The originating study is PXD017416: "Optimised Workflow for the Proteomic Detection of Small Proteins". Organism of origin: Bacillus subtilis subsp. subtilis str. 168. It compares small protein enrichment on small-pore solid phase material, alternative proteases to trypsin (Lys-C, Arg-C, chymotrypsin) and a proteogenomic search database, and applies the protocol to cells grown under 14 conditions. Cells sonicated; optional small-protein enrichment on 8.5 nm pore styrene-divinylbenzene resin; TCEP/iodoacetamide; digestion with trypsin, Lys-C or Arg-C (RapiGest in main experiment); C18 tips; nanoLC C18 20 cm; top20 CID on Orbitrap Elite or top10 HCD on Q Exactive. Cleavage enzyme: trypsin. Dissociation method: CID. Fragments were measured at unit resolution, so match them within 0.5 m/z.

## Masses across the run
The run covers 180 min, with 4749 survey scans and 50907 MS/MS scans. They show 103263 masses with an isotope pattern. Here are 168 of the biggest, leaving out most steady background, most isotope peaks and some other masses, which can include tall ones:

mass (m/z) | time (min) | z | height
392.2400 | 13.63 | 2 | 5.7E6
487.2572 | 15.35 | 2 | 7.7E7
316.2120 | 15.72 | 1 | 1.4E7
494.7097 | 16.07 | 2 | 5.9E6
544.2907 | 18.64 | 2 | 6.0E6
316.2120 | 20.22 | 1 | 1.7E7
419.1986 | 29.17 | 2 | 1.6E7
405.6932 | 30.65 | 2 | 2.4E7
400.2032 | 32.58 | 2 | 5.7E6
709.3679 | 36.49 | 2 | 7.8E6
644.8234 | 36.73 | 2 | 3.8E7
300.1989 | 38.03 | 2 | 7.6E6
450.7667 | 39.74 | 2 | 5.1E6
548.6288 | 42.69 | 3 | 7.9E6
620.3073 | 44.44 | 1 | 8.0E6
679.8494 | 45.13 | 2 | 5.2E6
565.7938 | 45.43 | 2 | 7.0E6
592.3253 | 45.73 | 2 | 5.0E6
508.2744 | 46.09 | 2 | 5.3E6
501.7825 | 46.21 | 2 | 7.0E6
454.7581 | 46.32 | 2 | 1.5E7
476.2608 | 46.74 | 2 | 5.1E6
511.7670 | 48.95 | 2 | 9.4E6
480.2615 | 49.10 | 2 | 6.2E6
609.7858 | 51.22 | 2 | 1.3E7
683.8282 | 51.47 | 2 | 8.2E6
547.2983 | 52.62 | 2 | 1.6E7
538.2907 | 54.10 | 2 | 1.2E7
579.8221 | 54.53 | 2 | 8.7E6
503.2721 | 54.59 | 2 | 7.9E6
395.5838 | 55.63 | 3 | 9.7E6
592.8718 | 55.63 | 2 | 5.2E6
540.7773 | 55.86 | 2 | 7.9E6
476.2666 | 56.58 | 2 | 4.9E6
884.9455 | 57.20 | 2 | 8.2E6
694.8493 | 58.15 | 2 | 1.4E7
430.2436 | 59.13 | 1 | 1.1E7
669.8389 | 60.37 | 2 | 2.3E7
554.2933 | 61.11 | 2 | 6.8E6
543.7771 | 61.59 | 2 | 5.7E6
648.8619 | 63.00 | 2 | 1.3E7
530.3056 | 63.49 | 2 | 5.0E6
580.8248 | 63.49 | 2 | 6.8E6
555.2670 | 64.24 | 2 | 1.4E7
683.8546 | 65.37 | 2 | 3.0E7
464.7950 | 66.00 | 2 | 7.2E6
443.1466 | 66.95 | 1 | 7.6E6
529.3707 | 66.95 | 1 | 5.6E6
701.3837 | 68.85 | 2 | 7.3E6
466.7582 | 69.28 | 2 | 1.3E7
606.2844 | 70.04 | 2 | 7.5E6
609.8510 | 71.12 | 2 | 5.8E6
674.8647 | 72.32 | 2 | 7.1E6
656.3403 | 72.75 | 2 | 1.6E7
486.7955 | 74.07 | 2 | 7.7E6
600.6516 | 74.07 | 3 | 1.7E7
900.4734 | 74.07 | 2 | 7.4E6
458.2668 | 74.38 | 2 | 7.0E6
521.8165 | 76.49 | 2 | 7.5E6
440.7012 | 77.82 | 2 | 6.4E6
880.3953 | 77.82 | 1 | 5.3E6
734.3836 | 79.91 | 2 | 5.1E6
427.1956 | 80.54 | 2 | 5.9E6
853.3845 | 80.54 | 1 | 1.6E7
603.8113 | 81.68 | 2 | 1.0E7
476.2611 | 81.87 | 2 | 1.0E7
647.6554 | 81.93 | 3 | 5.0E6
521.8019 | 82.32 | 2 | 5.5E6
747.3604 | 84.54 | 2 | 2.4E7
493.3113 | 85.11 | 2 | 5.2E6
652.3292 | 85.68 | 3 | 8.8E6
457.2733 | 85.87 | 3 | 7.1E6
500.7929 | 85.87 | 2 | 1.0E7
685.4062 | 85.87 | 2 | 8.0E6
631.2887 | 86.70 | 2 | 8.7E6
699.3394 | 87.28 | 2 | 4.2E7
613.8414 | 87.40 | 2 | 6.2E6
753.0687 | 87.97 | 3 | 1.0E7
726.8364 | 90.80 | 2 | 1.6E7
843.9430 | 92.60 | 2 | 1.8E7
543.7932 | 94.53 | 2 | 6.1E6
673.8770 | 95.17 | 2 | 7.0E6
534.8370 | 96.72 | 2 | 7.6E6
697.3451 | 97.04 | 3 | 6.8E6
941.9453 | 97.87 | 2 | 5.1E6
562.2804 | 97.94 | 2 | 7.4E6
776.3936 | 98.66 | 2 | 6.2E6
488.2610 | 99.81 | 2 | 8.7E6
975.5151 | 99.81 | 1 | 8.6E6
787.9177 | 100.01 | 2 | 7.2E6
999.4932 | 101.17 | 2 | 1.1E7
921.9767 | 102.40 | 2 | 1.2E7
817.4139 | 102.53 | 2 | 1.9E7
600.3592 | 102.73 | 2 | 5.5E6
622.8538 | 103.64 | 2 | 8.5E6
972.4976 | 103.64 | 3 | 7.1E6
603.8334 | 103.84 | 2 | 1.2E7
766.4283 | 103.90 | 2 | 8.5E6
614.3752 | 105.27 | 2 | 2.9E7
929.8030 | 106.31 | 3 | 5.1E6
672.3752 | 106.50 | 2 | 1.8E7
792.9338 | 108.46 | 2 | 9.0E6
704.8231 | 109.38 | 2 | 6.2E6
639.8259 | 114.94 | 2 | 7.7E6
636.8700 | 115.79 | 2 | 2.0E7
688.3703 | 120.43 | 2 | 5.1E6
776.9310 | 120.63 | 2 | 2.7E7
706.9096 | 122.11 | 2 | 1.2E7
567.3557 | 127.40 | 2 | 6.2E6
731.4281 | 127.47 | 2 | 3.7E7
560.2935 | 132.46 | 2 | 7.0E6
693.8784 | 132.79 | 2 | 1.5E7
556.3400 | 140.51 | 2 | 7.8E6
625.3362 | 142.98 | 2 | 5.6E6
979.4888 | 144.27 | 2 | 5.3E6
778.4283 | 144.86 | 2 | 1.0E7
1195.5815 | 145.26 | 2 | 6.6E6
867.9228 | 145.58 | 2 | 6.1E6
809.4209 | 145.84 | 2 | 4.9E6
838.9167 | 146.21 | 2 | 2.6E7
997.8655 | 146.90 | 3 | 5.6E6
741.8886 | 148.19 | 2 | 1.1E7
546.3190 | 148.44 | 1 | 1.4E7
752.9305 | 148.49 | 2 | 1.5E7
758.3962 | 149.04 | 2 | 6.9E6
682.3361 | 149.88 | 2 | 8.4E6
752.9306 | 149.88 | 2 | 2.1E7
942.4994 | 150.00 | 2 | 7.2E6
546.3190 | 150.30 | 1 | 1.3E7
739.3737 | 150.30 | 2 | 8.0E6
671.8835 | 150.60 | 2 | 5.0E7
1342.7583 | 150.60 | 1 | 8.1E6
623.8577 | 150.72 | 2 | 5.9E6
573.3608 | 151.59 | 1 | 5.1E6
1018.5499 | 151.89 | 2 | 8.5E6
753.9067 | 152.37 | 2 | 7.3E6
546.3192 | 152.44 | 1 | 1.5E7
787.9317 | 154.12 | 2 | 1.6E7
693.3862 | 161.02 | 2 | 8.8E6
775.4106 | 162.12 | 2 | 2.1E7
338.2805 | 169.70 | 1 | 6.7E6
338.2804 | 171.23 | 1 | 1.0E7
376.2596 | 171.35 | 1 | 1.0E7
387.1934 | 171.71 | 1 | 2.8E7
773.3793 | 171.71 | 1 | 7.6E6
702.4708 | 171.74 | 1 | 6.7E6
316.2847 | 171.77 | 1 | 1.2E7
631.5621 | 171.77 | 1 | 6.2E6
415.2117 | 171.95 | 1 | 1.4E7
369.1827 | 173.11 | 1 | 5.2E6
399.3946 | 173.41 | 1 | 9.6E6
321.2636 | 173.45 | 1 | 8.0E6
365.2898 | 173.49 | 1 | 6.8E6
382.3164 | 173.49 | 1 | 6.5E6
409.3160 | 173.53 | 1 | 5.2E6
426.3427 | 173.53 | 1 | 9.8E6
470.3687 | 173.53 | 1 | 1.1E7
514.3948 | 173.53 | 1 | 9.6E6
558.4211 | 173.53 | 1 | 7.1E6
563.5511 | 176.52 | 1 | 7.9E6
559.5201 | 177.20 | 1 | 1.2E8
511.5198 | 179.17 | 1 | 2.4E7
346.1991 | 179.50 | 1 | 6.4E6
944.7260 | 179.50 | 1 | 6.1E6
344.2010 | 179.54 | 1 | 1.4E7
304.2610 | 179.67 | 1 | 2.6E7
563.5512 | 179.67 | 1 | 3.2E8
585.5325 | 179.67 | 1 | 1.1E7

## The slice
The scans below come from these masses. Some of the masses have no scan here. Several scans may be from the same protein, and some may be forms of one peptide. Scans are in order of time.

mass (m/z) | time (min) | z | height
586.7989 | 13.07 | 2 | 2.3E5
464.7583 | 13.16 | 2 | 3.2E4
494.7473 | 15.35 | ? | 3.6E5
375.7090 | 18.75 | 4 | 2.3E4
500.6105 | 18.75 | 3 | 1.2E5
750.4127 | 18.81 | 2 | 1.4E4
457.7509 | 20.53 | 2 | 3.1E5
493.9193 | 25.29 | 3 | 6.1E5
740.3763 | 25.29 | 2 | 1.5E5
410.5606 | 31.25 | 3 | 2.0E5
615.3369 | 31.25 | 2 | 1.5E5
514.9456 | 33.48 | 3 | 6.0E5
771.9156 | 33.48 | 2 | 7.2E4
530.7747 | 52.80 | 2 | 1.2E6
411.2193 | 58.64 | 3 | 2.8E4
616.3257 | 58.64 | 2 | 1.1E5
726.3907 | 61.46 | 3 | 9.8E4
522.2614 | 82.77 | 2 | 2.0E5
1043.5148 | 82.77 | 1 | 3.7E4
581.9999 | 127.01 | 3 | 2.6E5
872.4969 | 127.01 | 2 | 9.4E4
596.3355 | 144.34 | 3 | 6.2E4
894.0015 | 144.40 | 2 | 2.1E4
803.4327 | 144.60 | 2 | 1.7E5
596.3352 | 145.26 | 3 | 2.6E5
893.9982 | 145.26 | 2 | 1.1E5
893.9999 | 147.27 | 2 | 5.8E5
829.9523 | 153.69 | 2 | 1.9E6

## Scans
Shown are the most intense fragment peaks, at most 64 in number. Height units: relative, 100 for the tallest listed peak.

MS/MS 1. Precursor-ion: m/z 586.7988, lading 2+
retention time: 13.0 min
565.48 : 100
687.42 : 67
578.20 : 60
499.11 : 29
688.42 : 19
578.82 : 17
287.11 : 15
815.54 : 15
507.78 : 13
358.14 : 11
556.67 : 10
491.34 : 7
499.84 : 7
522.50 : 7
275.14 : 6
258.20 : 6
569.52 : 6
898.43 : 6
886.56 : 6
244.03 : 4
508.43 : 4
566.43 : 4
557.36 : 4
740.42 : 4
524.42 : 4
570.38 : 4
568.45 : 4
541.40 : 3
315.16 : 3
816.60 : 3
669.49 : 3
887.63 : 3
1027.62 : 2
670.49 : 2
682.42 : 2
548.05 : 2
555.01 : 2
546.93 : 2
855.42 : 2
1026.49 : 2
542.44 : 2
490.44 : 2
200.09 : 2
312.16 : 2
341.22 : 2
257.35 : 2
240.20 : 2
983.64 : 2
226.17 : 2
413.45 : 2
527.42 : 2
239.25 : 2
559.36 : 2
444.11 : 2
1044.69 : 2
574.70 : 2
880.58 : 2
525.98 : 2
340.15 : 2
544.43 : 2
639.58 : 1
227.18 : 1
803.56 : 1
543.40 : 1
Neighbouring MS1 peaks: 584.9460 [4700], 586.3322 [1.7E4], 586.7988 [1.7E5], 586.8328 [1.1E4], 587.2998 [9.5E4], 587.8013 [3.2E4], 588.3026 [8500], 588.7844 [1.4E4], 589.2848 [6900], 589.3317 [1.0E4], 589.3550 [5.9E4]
Leading candidate: [Carbamyl]-DQAKPVSEQK 85%
Labelled peaks: 687.42 -> y6 | 578.20 -> precursor-H2O++ | 688.42 -> y6 isotope | 287.11 -> b2 | 815.54 -> y7 | 507.78 -> y9++ | 358.14 -> b3 | 491.34 -> y4 | 275.14 -> y2 | 258.20 -> y2-NH3 | 898.43 -> b8 | 886.56 -> y8 | 816.60 -> y7 isotope | 669.49 -> y6-H2O | 887.63 -> y8 isotope | 682.42 -> b6 | 1026.49 -> b9

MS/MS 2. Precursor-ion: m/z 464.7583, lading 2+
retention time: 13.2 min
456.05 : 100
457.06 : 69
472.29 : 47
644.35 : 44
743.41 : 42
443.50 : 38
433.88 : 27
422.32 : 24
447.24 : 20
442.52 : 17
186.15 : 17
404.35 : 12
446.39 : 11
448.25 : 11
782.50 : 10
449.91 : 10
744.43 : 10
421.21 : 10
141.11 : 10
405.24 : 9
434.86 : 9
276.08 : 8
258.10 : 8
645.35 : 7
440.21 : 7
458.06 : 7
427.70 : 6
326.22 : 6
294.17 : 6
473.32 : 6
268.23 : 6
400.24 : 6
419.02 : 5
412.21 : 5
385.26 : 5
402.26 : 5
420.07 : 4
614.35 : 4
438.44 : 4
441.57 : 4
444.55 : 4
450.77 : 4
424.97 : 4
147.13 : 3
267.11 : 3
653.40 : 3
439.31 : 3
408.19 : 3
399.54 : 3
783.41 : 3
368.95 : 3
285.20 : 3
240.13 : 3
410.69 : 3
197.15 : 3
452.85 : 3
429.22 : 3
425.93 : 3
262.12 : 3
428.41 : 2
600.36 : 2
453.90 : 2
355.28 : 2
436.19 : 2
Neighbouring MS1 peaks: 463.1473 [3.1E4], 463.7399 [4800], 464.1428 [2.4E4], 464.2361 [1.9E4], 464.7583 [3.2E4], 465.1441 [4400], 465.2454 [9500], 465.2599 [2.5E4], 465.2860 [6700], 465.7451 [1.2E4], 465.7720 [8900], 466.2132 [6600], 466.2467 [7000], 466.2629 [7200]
Leading candidate: [Carbamidomethyl]-KVGDPVEK 85%; or K[Carbamidomethyl]VGDPVEK 5%
These differ only in where the modification sits.
Labelled peaks, taking the likeliest candidate: 456.05 -> precursor-H2O++ | 472.29 -> y4 | 644.35 -> y6 | 743.41 -> y7 | 186.15 -> b1 | 782.50 -> b7 | 744.43 -> y7 isotope | 276.08 -> y2 | 645.35 -> y6 isotope | 440.21 -> b4-NH3 | 473.32 -> y4 isotope | 268.23 -> b2-NH3 | 147.13 -> y1 | 267.11 -> b2-H2O | 653.40 -> b6 | 783.41 -> b7 isotope | 285.20 -> b2 | 429.22 -> a4

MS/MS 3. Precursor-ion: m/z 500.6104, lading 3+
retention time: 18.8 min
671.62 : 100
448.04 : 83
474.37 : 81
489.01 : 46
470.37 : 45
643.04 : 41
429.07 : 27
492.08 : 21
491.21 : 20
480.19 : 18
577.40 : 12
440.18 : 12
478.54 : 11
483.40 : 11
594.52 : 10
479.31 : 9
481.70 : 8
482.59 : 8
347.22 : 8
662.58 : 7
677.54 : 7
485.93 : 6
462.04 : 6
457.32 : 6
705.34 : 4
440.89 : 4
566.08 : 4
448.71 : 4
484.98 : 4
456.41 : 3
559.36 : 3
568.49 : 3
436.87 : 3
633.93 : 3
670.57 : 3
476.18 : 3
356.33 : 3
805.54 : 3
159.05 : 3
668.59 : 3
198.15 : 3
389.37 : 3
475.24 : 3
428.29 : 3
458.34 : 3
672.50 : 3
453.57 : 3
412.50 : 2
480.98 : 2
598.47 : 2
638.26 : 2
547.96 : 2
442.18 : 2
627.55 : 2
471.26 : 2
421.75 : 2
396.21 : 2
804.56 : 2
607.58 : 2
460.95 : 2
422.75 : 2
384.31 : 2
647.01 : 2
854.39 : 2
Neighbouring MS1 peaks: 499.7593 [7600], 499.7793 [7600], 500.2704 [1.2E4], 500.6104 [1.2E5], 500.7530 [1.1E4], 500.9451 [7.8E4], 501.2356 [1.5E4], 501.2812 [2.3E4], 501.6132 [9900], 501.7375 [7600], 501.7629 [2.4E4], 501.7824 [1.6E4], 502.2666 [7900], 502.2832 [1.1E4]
Leading candidate: GTGPGGRIVKDDVTK 99%
Labelled peaks: 671.62 -> y13++ | 448.04 -> y13+++ | 643.04 -> y12++ | 429.07 -> y12+++ | 577.40 -> y5 or b12++ | 594.52 -> y11++ | 481.70 -> y14+++ | 347.22 -> y3 | 677.54 -> b14++ | 705.34 -> y6 | 159.05 -> b2 | 198.15 -> b3-H2O

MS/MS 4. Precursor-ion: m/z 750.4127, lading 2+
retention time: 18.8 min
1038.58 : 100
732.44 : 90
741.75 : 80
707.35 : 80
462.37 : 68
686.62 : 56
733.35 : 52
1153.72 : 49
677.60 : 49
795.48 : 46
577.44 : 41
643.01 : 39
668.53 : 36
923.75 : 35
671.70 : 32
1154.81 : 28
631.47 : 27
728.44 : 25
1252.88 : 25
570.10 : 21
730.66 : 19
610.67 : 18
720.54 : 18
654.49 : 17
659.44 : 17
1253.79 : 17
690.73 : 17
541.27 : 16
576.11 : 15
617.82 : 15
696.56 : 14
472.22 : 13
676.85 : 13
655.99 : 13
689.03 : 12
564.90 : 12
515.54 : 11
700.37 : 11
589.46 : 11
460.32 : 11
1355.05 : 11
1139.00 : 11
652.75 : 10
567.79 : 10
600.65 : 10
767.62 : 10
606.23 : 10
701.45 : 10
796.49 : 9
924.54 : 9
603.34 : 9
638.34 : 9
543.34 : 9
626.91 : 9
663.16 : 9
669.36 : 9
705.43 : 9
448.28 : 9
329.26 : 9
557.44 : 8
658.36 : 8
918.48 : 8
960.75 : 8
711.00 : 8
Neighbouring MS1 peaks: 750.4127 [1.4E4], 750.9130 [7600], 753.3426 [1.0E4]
Same neutral mass as scan 3, in a different charge state and at about the same time. The peaks in common include scan 3's b14++, y6, y12++ and y13++.
Leading candidate: GTGPGGRIVKDDVTK 99%
Labelled peaks: 1038.58 -> b11 | 741.75 -> precursor-H2O++ | 462.37 -> y4 | 1153.72 -> b12 | 677.60 -> b14++ | 795.48 -> b9 | 577.44 -> y5 | 643.01 -> y12++ | 923.75 -> b10 | 671.70 -> y13++ | 1154.81 -> b12 isotope | 1252.88 -> b13 | 1253.79 -> b13 isotope | 696.56 -> b8 | 796.49 -> b9 isotope | 705.43 -> y6 | 329.26 -> y3-H2O

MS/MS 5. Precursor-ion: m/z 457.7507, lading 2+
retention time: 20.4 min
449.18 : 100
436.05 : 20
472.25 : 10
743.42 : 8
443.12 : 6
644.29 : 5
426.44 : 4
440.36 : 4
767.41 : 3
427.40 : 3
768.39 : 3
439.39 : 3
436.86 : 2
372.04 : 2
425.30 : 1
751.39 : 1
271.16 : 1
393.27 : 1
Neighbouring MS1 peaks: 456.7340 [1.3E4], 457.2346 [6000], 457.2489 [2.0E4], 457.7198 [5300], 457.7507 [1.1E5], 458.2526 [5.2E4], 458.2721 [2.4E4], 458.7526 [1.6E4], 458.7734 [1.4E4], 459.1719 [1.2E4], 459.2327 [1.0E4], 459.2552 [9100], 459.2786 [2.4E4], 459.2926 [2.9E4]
Against scan 2, the neutral mass is about 14.02 Da lighter. The peaks in common include that scan's y4, y6 and y7. Moved by the same mass: scan 2's b2 to 271.16, b7 to 768.39.
Leading candidate: [Carbamyl]-KVGDPVEK 75%; or K[Carbamyl]VGDPVEK 10%
These differ only in where the modification sits.
Labelled peaks, taking the likeliest candidate: 449.18 -> precursor-H2O++ | 472.25 -> y4 | 743.42 -> y7 | 443.12 -> b4 | 644.29 -> y6 | 768.39 -> b7 | 751.39 -> b7-NH3 | 271.16 -> b2

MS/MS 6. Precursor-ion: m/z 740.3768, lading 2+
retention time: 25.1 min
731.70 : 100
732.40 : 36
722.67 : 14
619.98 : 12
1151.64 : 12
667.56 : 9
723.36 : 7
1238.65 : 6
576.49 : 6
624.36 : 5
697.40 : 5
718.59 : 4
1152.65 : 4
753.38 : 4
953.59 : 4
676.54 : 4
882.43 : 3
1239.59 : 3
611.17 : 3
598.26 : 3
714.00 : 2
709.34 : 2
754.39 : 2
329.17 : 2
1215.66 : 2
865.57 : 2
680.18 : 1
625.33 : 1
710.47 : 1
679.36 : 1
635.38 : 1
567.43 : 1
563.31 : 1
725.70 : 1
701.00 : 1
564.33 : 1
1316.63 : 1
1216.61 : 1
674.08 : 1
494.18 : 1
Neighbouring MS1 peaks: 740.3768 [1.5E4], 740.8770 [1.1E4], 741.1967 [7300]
Leading candidate: QLSPTAEERYGTK 99%
Labelled peaks: 731.70 -> precursor-H2O++ | 619.98 -> y11++ | 1151.64 -> y10 | 667.56 -> b12++ or y12-H2O++ | 1238.65 -> y11 | 576.49 -> y10++ | 624.36 -> y5 | 1152.65 -> y10 isotope | 753.38 -> y6 | 953.59 -> y8 | 676.54 -> y12++ | 882.43 -> y7 | 1239.59 -> y11 isotope | 598.26 -> b6 | 709.34 -> b7-H2O | 754.39 -> y6 isotope | 329.17 -> b3 | 625.33 -> y5 isotope | 1316.63 -> b12-NH3

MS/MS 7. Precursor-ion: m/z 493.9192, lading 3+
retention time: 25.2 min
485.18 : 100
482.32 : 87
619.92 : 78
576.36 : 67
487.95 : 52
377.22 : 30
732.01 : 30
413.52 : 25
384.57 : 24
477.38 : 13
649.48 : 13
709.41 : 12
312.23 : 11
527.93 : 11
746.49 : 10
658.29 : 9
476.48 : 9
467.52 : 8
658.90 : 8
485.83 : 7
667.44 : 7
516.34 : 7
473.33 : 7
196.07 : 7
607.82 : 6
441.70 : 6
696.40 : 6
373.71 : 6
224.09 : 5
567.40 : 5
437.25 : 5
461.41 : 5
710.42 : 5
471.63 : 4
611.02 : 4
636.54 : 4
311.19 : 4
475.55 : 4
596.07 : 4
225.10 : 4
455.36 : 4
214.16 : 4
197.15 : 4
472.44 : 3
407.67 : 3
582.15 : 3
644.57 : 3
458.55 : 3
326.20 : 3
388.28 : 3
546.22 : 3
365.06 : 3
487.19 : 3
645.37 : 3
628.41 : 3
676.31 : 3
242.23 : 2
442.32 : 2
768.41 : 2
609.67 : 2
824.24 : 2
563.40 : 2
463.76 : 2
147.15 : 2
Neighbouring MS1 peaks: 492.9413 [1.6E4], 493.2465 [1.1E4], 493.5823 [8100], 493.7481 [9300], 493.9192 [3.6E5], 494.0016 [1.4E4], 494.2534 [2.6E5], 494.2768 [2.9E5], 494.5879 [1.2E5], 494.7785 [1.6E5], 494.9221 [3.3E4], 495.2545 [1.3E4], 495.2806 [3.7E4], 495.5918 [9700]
Leading candidate: QLSPTAEERYGTK 99%
Labelled peaks: 619.92 -> y11++ | 576.36 -> y10++ | 487.95 -> precursor-H2O+++ | 377.22 -> y6++ | 413.52 -> y11+++ | 384.57 -> y10+++ | 477.38 -> y8++ | 709.41 -> b7-H2O | 312.23 -> b3-NH3 | 527.93 -> y9++ | 658.29 -> b12-H2O++ | 710.42 -> b7-H2O isotope | 311.19 -> b3-H2O | 214.16 -> a2 | 242.23 -> b2 | 147.15 -> y1

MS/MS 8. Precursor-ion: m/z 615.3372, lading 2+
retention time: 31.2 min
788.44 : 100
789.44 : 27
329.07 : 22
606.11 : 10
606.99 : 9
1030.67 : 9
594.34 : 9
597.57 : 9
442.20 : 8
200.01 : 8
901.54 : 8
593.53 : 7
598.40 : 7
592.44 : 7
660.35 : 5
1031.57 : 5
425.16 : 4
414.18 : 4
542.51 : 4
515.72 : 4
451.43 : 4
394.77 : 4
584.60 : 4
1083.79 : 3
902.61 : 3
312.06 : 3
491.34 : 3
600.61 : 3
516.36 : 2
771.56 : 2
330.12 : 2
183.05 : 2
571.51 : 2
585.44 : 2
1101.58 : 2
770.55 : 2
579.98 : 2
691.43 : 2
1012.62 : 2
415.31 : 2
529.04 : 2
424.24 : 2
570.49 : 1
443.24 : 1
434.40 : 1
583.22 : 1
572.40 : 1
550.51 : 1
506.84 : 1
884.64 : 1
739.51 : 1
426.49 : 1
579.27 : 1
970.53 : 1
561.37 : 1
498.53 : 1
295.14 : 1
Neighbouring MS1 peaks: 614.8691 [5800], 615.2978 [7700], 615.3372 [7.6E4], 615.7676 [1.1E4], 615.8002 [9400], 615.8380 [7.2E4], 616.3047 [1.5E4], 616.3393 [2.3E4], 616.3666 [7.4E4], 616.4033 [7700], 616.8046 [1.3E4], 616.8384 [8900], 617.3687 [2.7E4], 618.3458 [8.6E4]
Leading candidate: AQEIPVTGMRK 99%
Labelled peaks: 788.44 -> y7 | 789.44 -> y7 isotope | 329.07 -> b3 | 606.11 -> precursor-H2O++ | 1030.67 -> y9 | 442.20 -> b4 | 200.01 -> b2 | 901.54 -> y8 | 592.44 -> y5 | 1031.57 -> y9 isotope | 425.16 -> b4-NH3 | 414.18 -> a4 | 515.72 -> y9++ | 451.43 -> y8++ | 394.77 -> y7++ | 1083.79 -> b10 | 902.61 -> y8 isotope | 312.06 -> b3-NH3 | 491.34 -> y4 | 771.56 -> y7-NH3 | 183.05 -> b2-NH3 | 443.24 -> b4 isotope

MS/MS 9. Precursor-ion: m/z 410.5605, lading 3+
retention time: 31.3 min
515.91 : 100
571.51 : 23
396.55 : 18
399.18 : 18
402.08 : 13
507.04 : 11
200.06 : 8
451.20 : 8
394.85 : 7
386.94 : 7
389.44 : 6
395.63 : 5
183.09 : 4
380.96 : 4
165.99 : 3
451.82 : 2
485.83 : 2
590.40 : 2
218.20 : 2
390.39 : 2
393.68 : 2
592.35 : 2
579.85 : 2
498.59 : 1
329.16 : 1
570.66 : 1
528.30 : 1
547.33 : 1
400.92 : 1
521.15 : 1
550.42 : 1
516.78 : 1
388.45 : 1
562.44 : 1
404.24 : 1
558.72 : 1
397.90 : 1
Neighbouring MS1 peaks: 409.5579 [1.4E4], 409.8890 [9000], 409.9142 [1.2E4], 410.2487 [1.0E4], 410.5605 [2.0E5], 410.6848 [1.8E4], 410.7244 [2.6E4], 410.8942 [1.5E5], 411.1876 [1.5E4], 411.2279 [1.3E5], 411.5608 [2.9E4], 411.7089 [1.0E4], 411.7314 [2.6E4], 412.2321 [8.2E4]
Same neutral mass as scan 8, in a different charge state and at about the same time. Recurring here: that scan's b2, y7++, y8++ and y9++.
Leading candidate: AQEIPVTGMRK 98%
Labelled peaks: 515.91 -> y9++ | 399.18 -> b8++ | 507.04 -> y9-H2O++ | 200.06 -> b2 | 451.20 -> y8++ | 394.85 -> y7++ | 183.09 -> b2-NH3

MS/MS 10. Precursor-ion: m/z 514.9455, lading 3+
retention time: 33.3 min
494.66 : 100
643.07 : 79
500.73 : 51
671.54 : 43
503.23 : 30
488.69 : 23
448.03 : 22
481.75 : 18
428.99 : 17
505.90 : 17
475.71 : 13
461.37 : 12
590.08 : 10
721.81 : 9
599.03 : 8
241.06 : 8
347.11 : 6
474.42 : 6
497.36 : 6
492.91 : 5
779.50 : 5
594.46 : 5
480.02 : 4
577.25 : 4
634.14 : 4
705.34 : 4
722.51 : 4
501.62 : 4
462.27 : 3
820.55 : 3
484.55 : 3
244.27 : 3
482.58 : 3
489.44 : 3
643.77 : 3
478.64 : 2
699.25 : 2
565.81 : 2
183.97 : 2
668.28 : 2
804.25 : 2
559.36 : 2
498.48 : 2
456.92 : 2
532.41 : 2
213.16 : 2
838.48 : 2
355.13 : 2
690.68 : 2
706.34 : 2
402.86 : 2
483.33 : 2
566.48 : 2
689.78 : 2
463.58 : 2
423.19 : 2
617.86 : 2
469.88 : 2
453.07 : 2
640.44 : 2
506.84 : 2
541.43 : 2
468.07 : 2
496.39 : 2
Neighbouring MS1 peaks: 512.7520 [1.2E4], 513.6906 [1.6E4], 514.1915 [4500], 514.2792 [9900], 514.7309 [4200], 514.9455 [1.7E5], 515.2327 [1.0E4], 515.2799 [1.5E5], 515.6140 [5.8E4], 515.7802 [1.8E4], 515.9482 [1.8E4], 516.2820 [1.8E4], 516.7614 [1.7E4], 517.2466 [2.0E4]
Relative to scan 4, the neutral mass is about 43.00 Da heavier. Recurring here: that scan's y5, y6, y12++ and y13++.
Leading candidate: [Carbamyl]-GTGPGGRIVKDDVTK 85%
Labelled peaks: 643.07 -> y12++ | 671.54 -> y13++ | 448.03 -> y13+++ | 481.75 -> y14+++ | 428.99 -> y12+++ | 475.71 -> y14-H2O+++ or b10-NH3++ | 590.08 -> b12-H2O++ | 721.81 -> y14++ | 599.03 -> b12++ | 241.06 -> b3-H2O | 347.11 -> y3 | 594.46 -> y11++ | 577.25 -> y5 | 705.34 -> y6 | 565.81 -> y10++ | 559.36 -> y5-H2O | 706.34 -> y6 isotope

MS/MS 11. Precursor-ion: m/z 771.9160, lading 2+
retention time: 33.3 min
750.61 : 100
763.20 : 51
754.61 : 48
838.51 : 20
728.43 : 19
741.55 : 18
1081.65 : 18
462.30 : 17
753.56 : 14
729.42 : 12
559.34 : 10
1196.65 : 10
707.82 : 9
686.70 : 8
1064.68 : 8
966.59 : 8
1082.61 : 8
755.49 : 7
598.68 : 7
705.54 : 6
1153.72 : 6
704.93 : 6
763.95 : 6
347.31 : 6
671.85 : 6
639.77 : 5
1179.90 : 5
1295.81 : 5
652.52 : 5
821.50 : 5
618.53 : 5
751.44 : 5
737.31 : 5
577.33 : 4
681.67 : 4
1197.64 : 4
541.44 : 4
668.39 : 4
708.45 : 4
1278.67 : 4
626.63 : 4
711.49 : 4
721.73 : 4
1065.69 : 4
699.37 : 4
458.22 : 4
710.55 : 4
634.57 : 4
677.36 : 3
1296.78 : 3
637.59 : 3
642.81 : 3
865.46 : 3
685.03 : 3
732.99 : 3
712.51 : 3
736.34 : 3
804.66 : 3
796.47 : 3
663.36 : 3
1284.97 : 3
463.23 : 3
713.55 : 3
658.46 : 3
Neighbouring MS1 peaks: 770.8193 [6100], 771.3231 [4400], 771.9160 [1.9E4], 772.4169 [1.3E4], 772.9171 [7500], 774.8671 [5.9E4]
The same neutral mass as scan 10, in a different charge state and at about the same time. The peaks in common include scan 10's y3, y5 and y6.
Leading candidate: [Carbamyl]-GTGPGGRIVKDDVTK 85%
Labelled peaks: 763.20 -> precursor-H2O++ | 838.51 -> b9 | 1081.65 -> b11 | 462.30 -> y4 | 559.34 -> y5-H2O | 1196.65 -> b12 | 1064.68 -> b11-NH3 | 966.59 -> b10 | 1082.61 -> b11 isotope | 705.54 -> y6 | 347.31 -> y3 | 1295.81 -> b13 | 821.50 -> b9-NH3 | 577.33 -> y5 | 1197.64 -> b12 isotope | 1278.67 -> b13-NH3 | 1065.69 -> b11-NH3 isotope | 1296.78 -> b13 isotope | 463.23 -> y4 isotope

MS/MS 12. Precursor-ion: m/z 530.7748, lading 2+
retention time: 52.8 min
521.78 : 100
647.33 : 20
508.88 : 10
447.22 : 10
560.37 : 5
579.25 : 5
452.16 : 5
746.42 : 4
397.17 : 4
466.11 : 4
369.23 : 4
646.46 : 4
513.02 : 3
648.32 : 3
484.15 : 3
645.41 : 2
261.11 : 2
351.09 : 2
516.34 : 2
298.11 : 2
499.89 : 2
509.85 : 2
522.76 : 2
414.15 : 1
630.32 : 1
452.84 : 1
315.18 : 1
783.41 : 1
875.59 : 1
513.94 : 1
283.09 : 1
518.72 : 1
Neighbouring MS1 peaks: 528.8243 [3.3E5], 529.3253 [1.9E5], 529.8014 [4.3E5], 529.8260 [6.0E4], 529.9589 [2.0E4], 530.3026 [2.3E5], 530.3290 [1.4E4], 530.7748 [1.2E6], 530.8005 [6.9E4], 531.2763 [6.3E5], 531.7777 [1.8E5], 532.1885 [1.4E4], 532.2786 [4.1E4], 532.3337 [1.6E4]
Leading candidate: QGEVSIWNK 99%
Labelled peaks: 521.78 -> precursor-H2O++ | 647.33 -> y5 | 447.22 -> y3 | 560.37 -> y4 | 746.42 -> y6 | 397.17 -> b4-NH3 | 648.32 -> y5 isotope | 484.15 -> b5-NH3 | 261.11 -> y2 | 414.15 -> b4

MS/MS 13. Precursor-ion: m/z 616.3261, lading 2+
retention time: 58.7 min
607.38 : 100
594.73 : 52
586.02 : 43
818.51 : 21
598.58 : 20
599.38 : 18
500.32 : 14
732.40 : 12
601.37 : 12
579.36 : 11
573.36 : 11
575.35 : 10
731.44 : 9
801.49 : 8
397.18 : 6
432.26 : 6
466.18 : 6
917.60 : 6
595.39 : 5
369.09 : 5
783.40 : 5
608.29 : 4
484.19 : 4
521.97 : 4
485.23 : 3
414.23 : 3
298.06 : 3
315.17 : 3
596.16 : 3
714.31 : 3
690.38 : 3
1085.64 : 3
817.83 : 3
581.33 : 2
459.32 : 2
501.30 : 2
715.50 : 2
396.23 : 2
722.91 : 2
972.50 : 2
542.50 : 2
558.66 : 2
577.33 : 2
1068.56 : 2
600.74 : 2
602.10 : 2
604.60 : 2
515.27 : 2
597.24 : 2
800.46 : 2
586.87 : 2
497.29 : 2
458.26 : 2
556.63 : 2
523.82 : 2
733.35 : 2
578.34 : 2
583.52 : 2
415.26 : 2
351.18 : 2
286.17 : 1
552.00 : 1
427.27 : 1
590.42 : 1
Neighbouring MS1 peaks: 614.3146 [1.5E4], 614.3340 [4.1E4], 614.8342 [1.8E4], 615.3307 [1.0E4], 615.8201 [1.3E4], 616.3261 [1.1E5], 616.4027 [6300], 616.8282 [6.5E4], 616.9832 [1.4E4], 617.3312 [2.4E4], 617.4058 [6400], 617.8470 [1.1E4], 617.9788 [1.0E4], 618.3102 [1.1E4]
Against scan 12, this peptide measures about 171.10 Da heavier. Moved by the same mass: scan 12's y2 to 432.26 (y3 here), y4 to 731.44 (y5 here), y5 to 818.51 (y6 here), y6 to 917.60 (y7 here).
Leading candidate: QGEVSIWNK[Carbamyl]K 85%
Labelled peaks: 607.38 -> precursor-H2O++ | 818.51 -> y6 | 601.37 -> y4-NH3 | 731.44 -> y5 | 801.49 -> y6-NH3 | 397.18 -> b4-NH3 | 432.26 -> y3 | 917.60 -> y7 | 783.40 -> b7-NH3 | 484.19 -> b5-NH3 | 298.06 -> b3-NH3 | 315.17 -> b3 | 459.32 -> y7++ | 396.23 -> b4-H2O

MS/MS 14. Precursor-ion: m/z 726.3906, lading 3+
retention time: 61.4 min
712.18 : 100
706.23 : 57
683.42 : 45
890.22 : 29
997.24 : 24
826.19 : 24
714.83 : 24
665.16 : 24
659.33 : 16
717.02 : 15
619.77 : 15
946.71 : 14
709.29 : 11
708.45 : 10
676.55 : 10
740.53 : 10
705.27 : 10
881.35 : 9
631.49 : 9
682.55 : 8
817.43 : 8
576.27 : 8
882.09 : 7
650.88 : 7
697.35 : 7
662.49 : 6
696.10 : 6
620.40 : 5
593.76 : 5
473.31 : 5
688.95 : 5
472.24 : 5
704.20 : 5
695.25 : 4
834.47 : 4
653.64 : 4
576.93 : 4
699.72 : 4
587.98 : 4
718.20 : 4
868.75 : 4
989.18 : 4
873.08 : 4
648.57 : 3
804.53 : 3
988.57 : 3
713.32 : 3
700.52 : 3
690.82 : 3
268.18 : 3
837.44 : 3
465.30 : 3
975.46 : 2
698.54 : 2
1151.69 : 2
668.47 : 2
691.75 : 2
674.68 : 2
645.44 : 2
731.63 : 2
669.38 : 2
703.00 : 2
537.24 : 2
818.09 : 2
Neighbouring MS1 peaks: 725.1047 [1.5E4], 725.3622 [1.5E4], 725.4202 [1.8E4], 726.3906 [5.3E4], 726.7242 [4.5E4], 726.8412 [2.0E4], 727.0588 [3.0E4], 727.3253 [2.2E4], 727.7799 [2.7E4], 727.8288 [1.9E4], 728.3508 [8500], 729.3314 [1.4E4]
Against scan 6, the neutral mass is about 697.41 Da heavier. The peaks in common include scan 6's y10, y10++, y11++ and y12++.
Leading candidate: LATLQK[Carbamyl]QLSPTAEERYGTK 70%; or [Carbamyl]-LATLQKQLSPTAEERYGTK 10%
These differ only in where the modification sits.
Labelled peaks, taking the likeliest candidate: 890.22 -> y15++ | 997.24 -> y17++ | 826.19 -> y14++ | 665.16 -> y17+++ | 619.77 -> y11++ | 946.71 -> y16++ | 676.55 -> y12++ | 740.53 -> y13++ | 881.35 -> y15-H2O++ or y15-NH3++ | 631.49 -> y16+++ | 576.27 -> y10++ | 648.57 -> b12++ | 268.18 -> b3-H2O | 1151.69 -> y10

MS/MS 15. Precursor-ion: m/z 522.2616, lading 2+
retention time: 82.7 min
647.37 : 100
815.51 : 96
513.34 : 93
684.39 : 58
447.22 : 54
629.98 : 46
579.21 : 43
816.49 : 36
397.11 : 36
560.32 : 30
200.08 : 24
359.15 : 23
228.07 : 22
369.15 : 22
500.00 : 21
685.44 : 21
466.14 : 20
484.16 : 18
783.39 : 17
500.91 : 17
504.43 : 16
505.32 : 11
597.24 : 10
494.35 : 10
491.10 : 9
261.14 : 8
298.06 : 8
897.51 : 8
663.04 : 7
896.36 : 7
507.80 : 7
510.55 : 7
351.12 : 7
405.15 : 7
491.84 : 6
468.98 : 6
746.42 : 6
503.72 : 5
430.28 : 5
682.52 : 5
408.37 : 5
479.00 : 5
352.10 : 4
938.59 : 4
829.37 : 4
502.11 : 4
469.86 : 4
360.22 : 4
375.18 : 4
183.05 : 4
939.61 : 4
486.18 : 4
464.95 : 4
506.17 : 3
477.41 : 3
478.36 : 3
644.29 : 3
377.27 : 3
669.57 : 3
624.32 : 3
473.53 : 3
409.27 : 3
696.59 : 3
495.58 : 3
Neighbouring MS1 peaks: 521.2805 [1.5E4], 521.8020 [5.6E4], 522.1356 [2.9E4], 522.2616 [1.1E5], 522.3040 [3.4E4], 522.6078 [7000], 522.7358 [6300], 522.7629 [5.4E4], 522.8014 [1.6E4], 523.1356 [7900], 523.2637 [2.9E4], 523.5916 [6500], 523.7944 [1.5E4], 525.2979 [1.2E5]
Relative to scan 12, this peptide measures about 17.03 Da lighter. Recurring here: that scan's y2, y3, y4, y5 and y6. Shifted by that mass: scan 12's b4 to 397.11.
Leading candidate: [Gln->pyro-Glu]-QGEVSIWNK 99%
Labelled peaks: 647.37 -> y5 | 513.34 -> precursor-H2O++ | 447.22 -> y3 | 579.21 -> b6-H2O | 397.11 -> b4 | 560.32 -> y4 | 369.15 -> a4 | 466.14 -> b5-H2O | 484.16 -> b5 | 783.39 -> b7 | 597.24 -> b6 | 261.14 -> y2 | 298.06 -> b3 | 897.51 -> b8 | 746.42 -> y6 | 430.28 -> y3-NH3

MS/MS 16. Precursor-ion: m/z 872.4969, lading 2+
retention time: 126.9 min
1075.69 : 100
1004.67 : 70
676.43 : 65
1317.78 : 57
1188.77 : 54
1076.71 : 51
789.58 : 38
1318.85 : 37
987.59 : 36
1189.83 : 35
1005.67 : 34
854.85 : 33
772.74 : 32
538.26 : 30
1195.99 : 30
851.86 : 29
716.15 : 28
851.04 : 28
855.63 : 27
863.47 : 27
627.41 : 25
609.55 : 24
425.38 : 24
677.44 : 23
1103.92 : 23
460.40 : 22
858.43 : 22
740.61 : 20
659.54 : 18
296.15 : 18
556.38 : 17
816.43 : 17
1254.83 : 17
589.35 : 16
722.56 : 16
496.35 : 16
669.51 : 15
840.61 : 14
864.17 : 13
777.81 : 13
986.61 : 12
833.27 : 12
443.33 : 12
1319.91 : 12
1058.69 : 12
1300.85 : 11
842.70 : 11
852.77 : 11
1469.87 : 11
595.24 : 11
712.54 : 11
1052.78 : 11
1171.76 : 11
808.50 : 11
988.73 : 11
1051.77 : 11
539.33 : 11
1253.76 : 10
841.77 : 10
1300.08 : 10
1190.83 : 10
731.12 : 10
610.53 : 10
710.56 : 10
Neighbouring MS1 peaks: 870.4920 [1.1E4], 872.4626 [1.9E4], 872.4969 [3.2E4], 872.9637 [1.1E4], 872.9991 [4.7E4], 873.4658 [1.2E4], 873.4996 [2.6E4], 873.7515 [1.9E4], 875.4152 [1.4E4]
Leading candidate: LSLIELAQSISENAKK 99%
Labelled peaks: 1075.69 -> y10 | 1004.67 -> y9 | 676.43 -> y6 | 1317.78 -> y12 | 1188.77 -> y11 | 1076.71 -> y10 isotope | 789.58 -> y7 | 1318.85 -> y12 isotope | 987.59 -> y9-NH3 | 1189.83 -> y11 isotope | 1005.67 -> y9 isotope | 772.74 -> y14++ | 716.15 -> y13++ | 863.47 -> precursor-H2O++ | 677.44 -> y6 isotope | 460.40 -> y4 | 740.61 -> b7 | 556.38 -> b5 | 589.35 -> y5 | 722.56 -> b7-H2O | 669.51 -> b6 | 840.61 -> a8 | 986.61 -> y9-H2O | 443.33 -> y4-NH3 | 1058.69 -> y10-NH3 | 1469.87 -> b14 | 712.54 -> a7 | 1171.76 -> y11-NH3 | 988.73 -> y9-NH3 isotope | 1051.77 -> b10-NH3

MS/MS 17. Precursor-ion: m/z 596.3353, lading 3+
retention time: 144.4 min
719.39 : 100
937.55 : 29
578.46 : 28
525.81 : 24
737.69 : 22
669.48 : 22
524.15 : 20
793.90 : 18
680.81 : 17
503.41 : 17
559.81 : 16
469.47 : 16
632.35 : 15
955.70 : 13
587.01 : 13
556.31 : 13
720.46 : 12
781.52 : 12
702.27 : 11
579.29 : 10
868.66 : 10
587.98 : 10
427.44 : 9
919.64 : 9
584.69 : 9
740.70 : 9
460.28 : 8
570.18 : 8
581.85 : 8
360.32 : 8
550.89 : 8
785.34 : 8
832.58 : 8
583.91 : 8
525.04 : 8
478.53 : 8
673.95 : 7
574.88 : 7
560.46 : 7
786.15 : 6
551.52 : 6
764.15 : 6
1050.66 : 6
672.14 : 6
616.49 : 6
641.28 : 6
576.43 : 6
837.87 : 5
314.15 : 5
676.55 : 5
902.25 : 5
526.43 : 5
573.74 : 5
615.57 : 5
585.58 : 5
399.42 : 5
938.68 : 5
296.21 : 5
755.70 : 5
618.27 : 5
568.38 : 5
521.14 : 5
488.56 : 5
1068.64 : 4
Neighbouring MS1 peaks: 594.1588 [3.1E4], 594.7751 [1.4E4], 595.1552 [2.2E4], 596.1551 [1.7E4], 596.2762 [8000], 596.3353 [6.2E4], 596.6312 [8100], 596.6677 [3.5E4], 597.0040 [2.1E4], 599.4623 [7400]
Compared with scan 16, the neutral mass is about 43.00 Da heavier. The peaks in common include that scan's b5, b6 and b7. Shifted by that mass, divided by the ion's charge: that scan's y4 to 503.41, y5 to 632.35, y6 to 719.39, y7 to 832.58, y13++ to 737.69.
Leading candidate: LSLIELAQSISENAK[Carbamyl]K 85%
Labelled peaks: 719.39 -> y6 | 937.55 -> b9-H2O | 578.46 -> b11++ | 737.69 -> y13++ | 669.48 -> b6 | 793.90 -> y14++ | 680.81 -> y12++ | 503.41 -> y4 | 559.81 -> y10++ | 469.47 -> b9-H2O++ | 632.35 -> y5 | 955.70 -> b9 | 556.31 -> b5 | 720.46 -> y6 isotope | 868.66 -> b8 | 427.44 -> b4 | 919.64 -> y8 | 740.70 -> b7 | 460.28 -> y8++ | 360.32 -> y6++ | 832.58 -> y7 | 478.53 -> b9++ | 616.49 -> y11++ | 938.68 -> b9-H2O isotope | 296.21 -> b3-H2O | 1068.64 -> b10

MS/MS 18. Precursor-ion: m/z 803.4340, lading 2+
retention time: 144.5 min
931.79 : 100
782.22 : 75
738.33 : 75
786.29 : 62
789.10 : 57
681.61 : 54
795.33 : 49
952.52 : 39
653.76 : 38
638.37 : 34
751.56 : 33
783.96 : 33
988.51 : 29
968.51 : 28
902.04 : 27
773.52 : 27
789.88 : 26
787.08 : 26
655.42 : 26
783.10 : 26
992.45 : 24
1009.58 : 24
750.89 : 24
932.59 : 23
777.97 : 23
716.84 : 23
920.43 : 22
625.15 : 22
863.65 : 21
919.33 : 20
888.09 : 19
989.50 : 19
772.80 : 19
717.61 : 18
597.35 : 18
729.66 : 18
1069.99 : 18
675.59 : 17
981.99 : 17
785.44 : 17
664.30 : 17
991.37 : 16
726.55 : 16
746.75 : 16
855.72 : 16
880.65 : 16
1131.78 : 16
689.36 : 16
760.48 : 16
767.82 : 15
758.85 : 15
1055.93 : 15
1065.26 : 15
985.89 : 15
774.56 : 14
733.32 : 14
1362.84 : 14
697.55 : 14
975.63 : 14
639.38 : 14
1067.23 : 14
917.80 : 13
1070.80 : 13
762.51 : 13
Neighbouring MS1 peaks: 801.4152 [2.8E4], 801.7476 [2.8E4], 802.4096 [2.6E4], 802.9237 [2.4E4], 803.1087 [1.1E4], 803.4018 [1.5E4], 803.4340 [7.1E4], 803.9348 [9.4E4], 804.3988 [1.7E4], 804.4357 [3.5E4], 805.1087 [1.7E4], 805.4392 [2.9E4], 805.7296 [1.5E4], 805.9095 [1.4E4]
Leading candidate: [Carbamyl]-AMKTYLEEPAALIL 65%
Labelled peaks: 795.33 -> precursor-NH3++ | 638.37 -> b5 | 751.56 -> b6 | 968.51 -> y9 | 992.45 -> b8-NH3 | 1009.58 -> b8 | 597.35 -> y6 | 726.55 -> y7 | 746.75 -> y13++ | 855.72 -> y8 | 880.65 -> b7 | 1131.78 -> y10 | 733.32 -> b6-H2O | 639.38 -> b5 isotope

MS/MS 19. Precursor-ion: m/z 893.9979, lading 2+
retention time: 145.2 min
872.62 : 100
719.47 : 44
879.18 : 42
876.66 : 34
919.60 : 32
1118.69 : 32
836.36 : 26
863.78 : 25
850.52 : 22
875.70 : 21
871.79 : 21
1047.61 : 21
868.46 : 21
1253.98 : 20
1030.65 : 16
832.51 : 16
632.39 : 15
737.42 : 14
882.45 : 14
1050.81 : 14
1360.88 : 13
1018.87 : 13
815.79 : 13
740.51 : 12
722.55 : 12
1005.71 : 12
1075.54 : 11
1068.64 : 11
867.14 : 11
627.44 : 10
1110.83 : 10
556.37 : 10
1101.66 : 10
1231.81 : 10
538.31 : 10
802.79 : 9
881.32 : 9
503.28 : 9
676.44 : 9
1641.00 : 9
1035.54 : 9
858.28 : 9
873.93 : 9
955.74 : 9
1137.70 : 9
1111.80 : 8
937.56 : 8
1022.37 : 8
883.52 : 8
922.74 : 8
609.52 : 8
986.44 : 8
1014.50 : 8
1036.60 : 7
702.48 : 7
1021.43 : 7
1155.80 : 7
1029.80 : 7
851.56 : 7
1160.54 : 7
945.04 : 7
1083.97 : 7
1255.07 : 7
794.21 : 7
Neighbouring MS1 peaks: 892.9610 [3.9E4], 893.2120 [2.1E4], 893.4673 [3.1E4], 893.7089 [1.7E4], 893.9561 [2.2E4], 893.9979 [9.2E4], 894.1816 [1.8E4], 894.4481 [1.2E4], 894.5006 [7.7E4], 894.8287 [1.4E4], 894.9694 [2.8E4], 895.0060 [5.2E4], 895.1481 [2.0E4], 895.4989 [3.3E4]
Same neutral mass as scan 17, in a different charge state. Recurring here: that scan's b10, y4, y5, y6, y7, y8, y13++ and y14++.
Leading candidate: LSLIELAQSISENAK[Carbamyl]K 90%
Labelled peaks: 719.47 -> y6 | 919.60 -> y8 | 1118.69 -> y10 | 850.52 -> b8-H2O | 1047.61 -> y9 | 868.46 -> b8 | 832.51 -> y7 | 632.39 -> y5 | 737.42 -> y13++ | 1360.88 -> y12 | 740.51 -> b7 | 722.55 -> b7-H2O | 1068.64 -> b10 | 556.37 -> b5 | 1101.66 -> y10-NH3 | 1231.81 -> y11 | 538.31 -> b5-H2O | 503.28 -> y4 | 1641.00 -> b15 | 955.74 -> b9 | 1137.70 -> b11-H2O | 937.56 -> b9-H2O | 702.48 -> y6-NH3 | 1155.80 -> b11 | 794.21 -> y14++

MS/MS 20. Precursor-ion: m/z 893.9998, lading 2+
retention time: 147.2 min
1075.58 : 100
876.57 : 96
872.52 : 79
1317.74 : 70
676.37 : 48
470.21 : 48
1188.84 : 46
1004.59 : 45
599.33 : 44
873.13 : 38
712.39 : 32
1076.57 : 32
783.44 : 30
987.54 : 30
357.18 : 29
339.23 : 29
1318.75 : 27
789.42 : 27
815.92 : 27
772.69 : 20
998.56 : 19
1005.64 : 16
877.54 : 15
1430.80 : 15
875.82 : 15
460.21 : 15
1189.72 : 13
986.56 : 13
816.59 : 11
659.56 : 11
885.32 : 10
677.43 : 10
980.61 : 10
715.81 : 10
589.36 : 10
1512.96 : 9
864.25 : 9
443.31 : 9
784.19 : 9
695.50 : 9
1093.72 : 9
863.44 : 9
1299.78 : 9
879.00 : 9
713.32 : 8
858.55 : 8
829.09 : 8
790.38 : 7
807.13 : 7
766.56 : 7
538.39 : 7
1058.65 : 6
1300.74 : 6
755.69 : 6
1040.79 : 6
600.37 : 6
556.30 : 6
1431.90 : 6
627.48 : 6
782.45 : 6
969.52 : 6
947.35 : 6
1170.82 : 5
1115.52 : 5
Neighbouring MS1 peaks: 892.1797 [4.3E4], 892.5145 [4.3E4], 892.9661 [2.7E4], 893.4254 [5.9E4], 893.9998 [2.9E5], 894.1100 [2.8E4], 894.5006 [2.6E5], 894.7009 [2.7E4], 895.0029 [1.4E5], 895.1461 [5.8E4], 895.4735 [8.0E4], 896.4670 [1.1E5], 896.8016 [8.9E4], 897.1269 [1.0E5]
Against scan 16, this peptide measures about 43.01 Da heavier. The peaks in common include that scan's y6, y7, y9, y10, y11, y12, y13++ and y14++. Moved by the same mass: scan 16's b5 to 599.33, b6 to 712.39, b7 to 783.44.
Leading candidate: [Carbamyl]-LSLIELAQSISENAKK 90%
Labelled peaks: 1075.58 -> y10 | 876.57 -> y8 | 1317.74 -> y12 | 676.37 -> y6 | 470.21 -> b4 | 1188.84 -> y11 | 1004.59 -> y9 | 599.33 -> b5 | 712.39 -> b6 | 1076.57 -> y10 isotope | 783.44 -> b7 | 987.54 -> y9-NH3 | 357.18 -> b3 | 339.23 -> b3-H2O | 1318.75 -> y12 isotope | 789.42 -> y7 | 815.92 -> y15++ | 772.69 -> y14++ | 998.56 -> b9 | 1005.64 -> y9 isotope | 877.54 -> y8 isotope | 1430.80 -> y13 | 460.21 -> y4 | 1189.72 -> y11 isotope | 986.56 -> y9-H2O | 659.56 -> y12++ | 885.32 -> precursor-H2O++ | 677.43 -> y6 isotope | 980.61 -> b9-H2O | 715.81 -> y13++ | 589.36 -> y5 | 443.31 -> y4-NH3 | 1093.72 -> b10-H2O | 1299.78 -> y12-H2O or a12 | 713.32 -> b6 isotope | 858.55 -> y8-H2O | 790.38 -> y7 isotope | 807.13 -> y15-H2O++ | 538.39 -> y10++ | 1058.65 -> y10-NH3 | 600.37 -> b5 isotope | 1431.90 -> y13 isotope

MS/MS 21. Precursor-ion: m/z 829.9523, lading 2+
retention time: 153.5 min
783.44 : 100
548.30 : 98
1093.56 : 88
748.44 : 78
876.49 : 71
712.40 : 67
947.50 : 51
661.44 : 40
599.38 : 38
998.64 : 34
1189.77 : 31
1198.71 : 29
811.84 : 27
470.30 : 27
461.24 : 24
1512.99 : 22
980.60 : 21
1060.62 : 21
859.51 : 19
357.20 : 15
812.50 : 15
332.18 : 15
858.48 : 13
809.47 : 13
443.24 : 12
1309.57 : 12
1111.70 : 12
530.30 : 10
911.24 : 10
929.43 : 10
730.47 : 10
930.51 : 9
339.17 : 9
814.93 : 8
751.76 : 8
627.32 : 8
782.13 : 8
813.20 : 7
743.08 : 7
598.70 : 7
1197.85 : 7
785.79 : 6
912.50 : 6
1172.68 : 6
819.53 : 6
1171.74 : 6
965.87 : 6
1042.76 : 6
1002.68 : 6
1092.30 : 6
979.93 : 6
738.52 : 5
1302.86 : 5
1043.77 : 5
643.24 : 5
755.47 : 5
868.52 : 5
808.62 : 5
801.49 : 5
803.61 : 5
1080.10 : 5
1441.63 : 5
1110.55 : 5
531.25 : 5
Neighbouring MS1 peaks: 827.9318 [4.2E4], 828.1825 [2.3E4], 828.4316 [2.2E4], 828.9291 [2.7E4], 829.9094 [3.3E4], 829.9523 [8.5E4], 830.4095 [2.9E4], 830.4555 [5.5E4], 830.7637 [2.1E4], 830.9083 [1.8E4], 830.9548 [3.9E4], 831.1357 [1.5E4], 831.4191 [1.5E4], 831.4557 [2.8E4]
Against scan 20, the neutral mass is about 128.10 Da lighter. Shared peaks include that scan's b3, b4, b5, b6, b7 and b9. Moved by the same mass: that scan's y4 to 332.18 (y3 here), y5 to 461.24 (y4 here), y6 to 548.30 (y5 here), y7 to 661.44 (y6 here), y8 to 748.44 (y7 here).
Leading candidate: [Carbamyl]-LSLIELAQSISENAK 90%
Labelled peaks: 783.44 -> b7 | 548.30 -> y5 | 748.44 -> y7 | 876.49 -> y8 | 712.40 -> b6 | 947.50 -> y9 | 661.44 -> y6 | 599.38 -> b5 | 998.64 -> b9 | 1189.77 -> y11 | 1198.71 -> b11 | 470.30 -> b4 | 461.24 -> y4 | 980.60 -> b9-H2O | 1060.62 -> y10 | 859.51 -> y8-NH3 | 357.20 -> b3 | 332.18 -> y3 | 858.48 -> y8-H2O | 443.24 -> y4-H2O | 1111.70 -> b10 | 530.30 -> y5-H2O | 929.43 -> y9-H2O | 730.47 -> y7-H2O | 339.17 -> b3-H2O | 743.08 -> y14-H2O++ | 1172.68 -> y11-NH3 | 1171.74 -> y11-H2O | 1302.86 -> y12 | 755.47 -> a7

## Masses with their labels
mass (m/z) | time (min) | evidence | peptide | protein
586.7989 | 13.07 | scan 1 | [Carbamyl]-DQAKPVSEQK | acoC
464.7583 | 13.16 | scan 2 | [Carbamidomethyl]-KVGDPVEK (site uncertain) | acoC
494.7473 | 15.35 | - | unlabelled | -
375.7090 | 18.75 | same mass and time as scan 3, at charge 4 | GTGPGGRIVKDDVTK | acoC
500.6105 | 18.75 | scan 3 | GTGPGGRIVKDDVTK | acoC
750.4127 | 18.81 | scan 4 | GTGPGGRIVKDDVTK | acoC
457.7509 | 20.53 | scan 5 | [Carbamyl]-KVGDPVEK (site uncertain) | acoC
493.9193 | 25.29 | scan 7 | QLSPTAEERYGTK | acoC
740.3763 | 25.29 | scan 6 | QLSPTAEERYGTK | acoC
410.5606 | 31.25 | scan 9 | AQEIPVTGMRK | acoC
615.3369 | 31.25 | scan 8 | AQEIPVTGMRK | acoC
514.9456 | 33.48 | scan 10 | [Carbamyl]-GTGPGGRIVKDDVTK | acoC
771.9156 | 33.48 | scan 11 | [Carbamyl]-GTGPGGRIVKDDVTK | acoC
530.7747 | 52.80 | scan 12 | QGEVSIWNK | acoC
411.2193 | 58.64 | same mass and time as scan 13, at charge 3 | QGEVSIWNK[Carbamyl]K | acoC
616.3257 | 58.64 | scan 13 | QGEVSIWNK[Carbamyl]K | acoC
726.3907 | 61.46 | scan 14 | LATLQK[Carbamyl]QLSPTAEERYGTK (uncertain) | acoC, if the peptide is right
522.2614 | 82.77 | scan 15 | [Gln->pyro-Glu]-QGEVSIWNK | acoC
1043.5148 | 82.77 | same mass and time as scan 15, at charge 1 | [Gln->pyro-Glu]-QGEVSIWNK | acoC
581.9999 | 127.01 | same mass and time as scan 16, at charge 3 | LSLIELAQSISENAKK | acoC
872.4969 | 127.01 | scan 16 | LSLIELAQSISENAKK | acoC
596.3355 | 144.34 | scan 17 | LSLIELAQSISENAK[Carbamyl]K | acoC
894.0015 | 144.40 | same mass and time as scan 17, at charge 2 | LSLIELAQSISENAK[Carbamyl]K | acoC
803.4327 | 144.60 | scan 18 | [Carbamyl]-AMKTYLEEPAALIL (uncertain) | acoC, if the peptide is right
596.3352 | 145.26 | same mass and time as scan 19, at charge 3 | LSLIELAQSISENAK[Carbamyl]K | acoC
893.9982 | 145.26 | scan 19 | LSLIELAQSISENAK[Carbamyl]K | acoC
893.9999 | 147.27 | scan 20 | [Carbamyl]-LSLIELAQSISENAKK | acoC
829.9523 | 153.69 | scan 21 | [Carbamyl]-LSLIELAQSISENAK | acoC

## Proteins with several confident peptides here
- Scans 1, 2, 3, 4, 5, 6, 7, 8, 9, 10, 11, 12, 13, 15, 16, 17, 19, 20 and 21: 9 peptides of Dihydrolipoyllysine-residue acetyltransferase component of acetoin cleaving system (acoC, O31550). These scans cover residues 16-32, 139-153, 161-181, 214-226 and 285-300 of its 398 residues. Scans 14 and 18 may belong here too.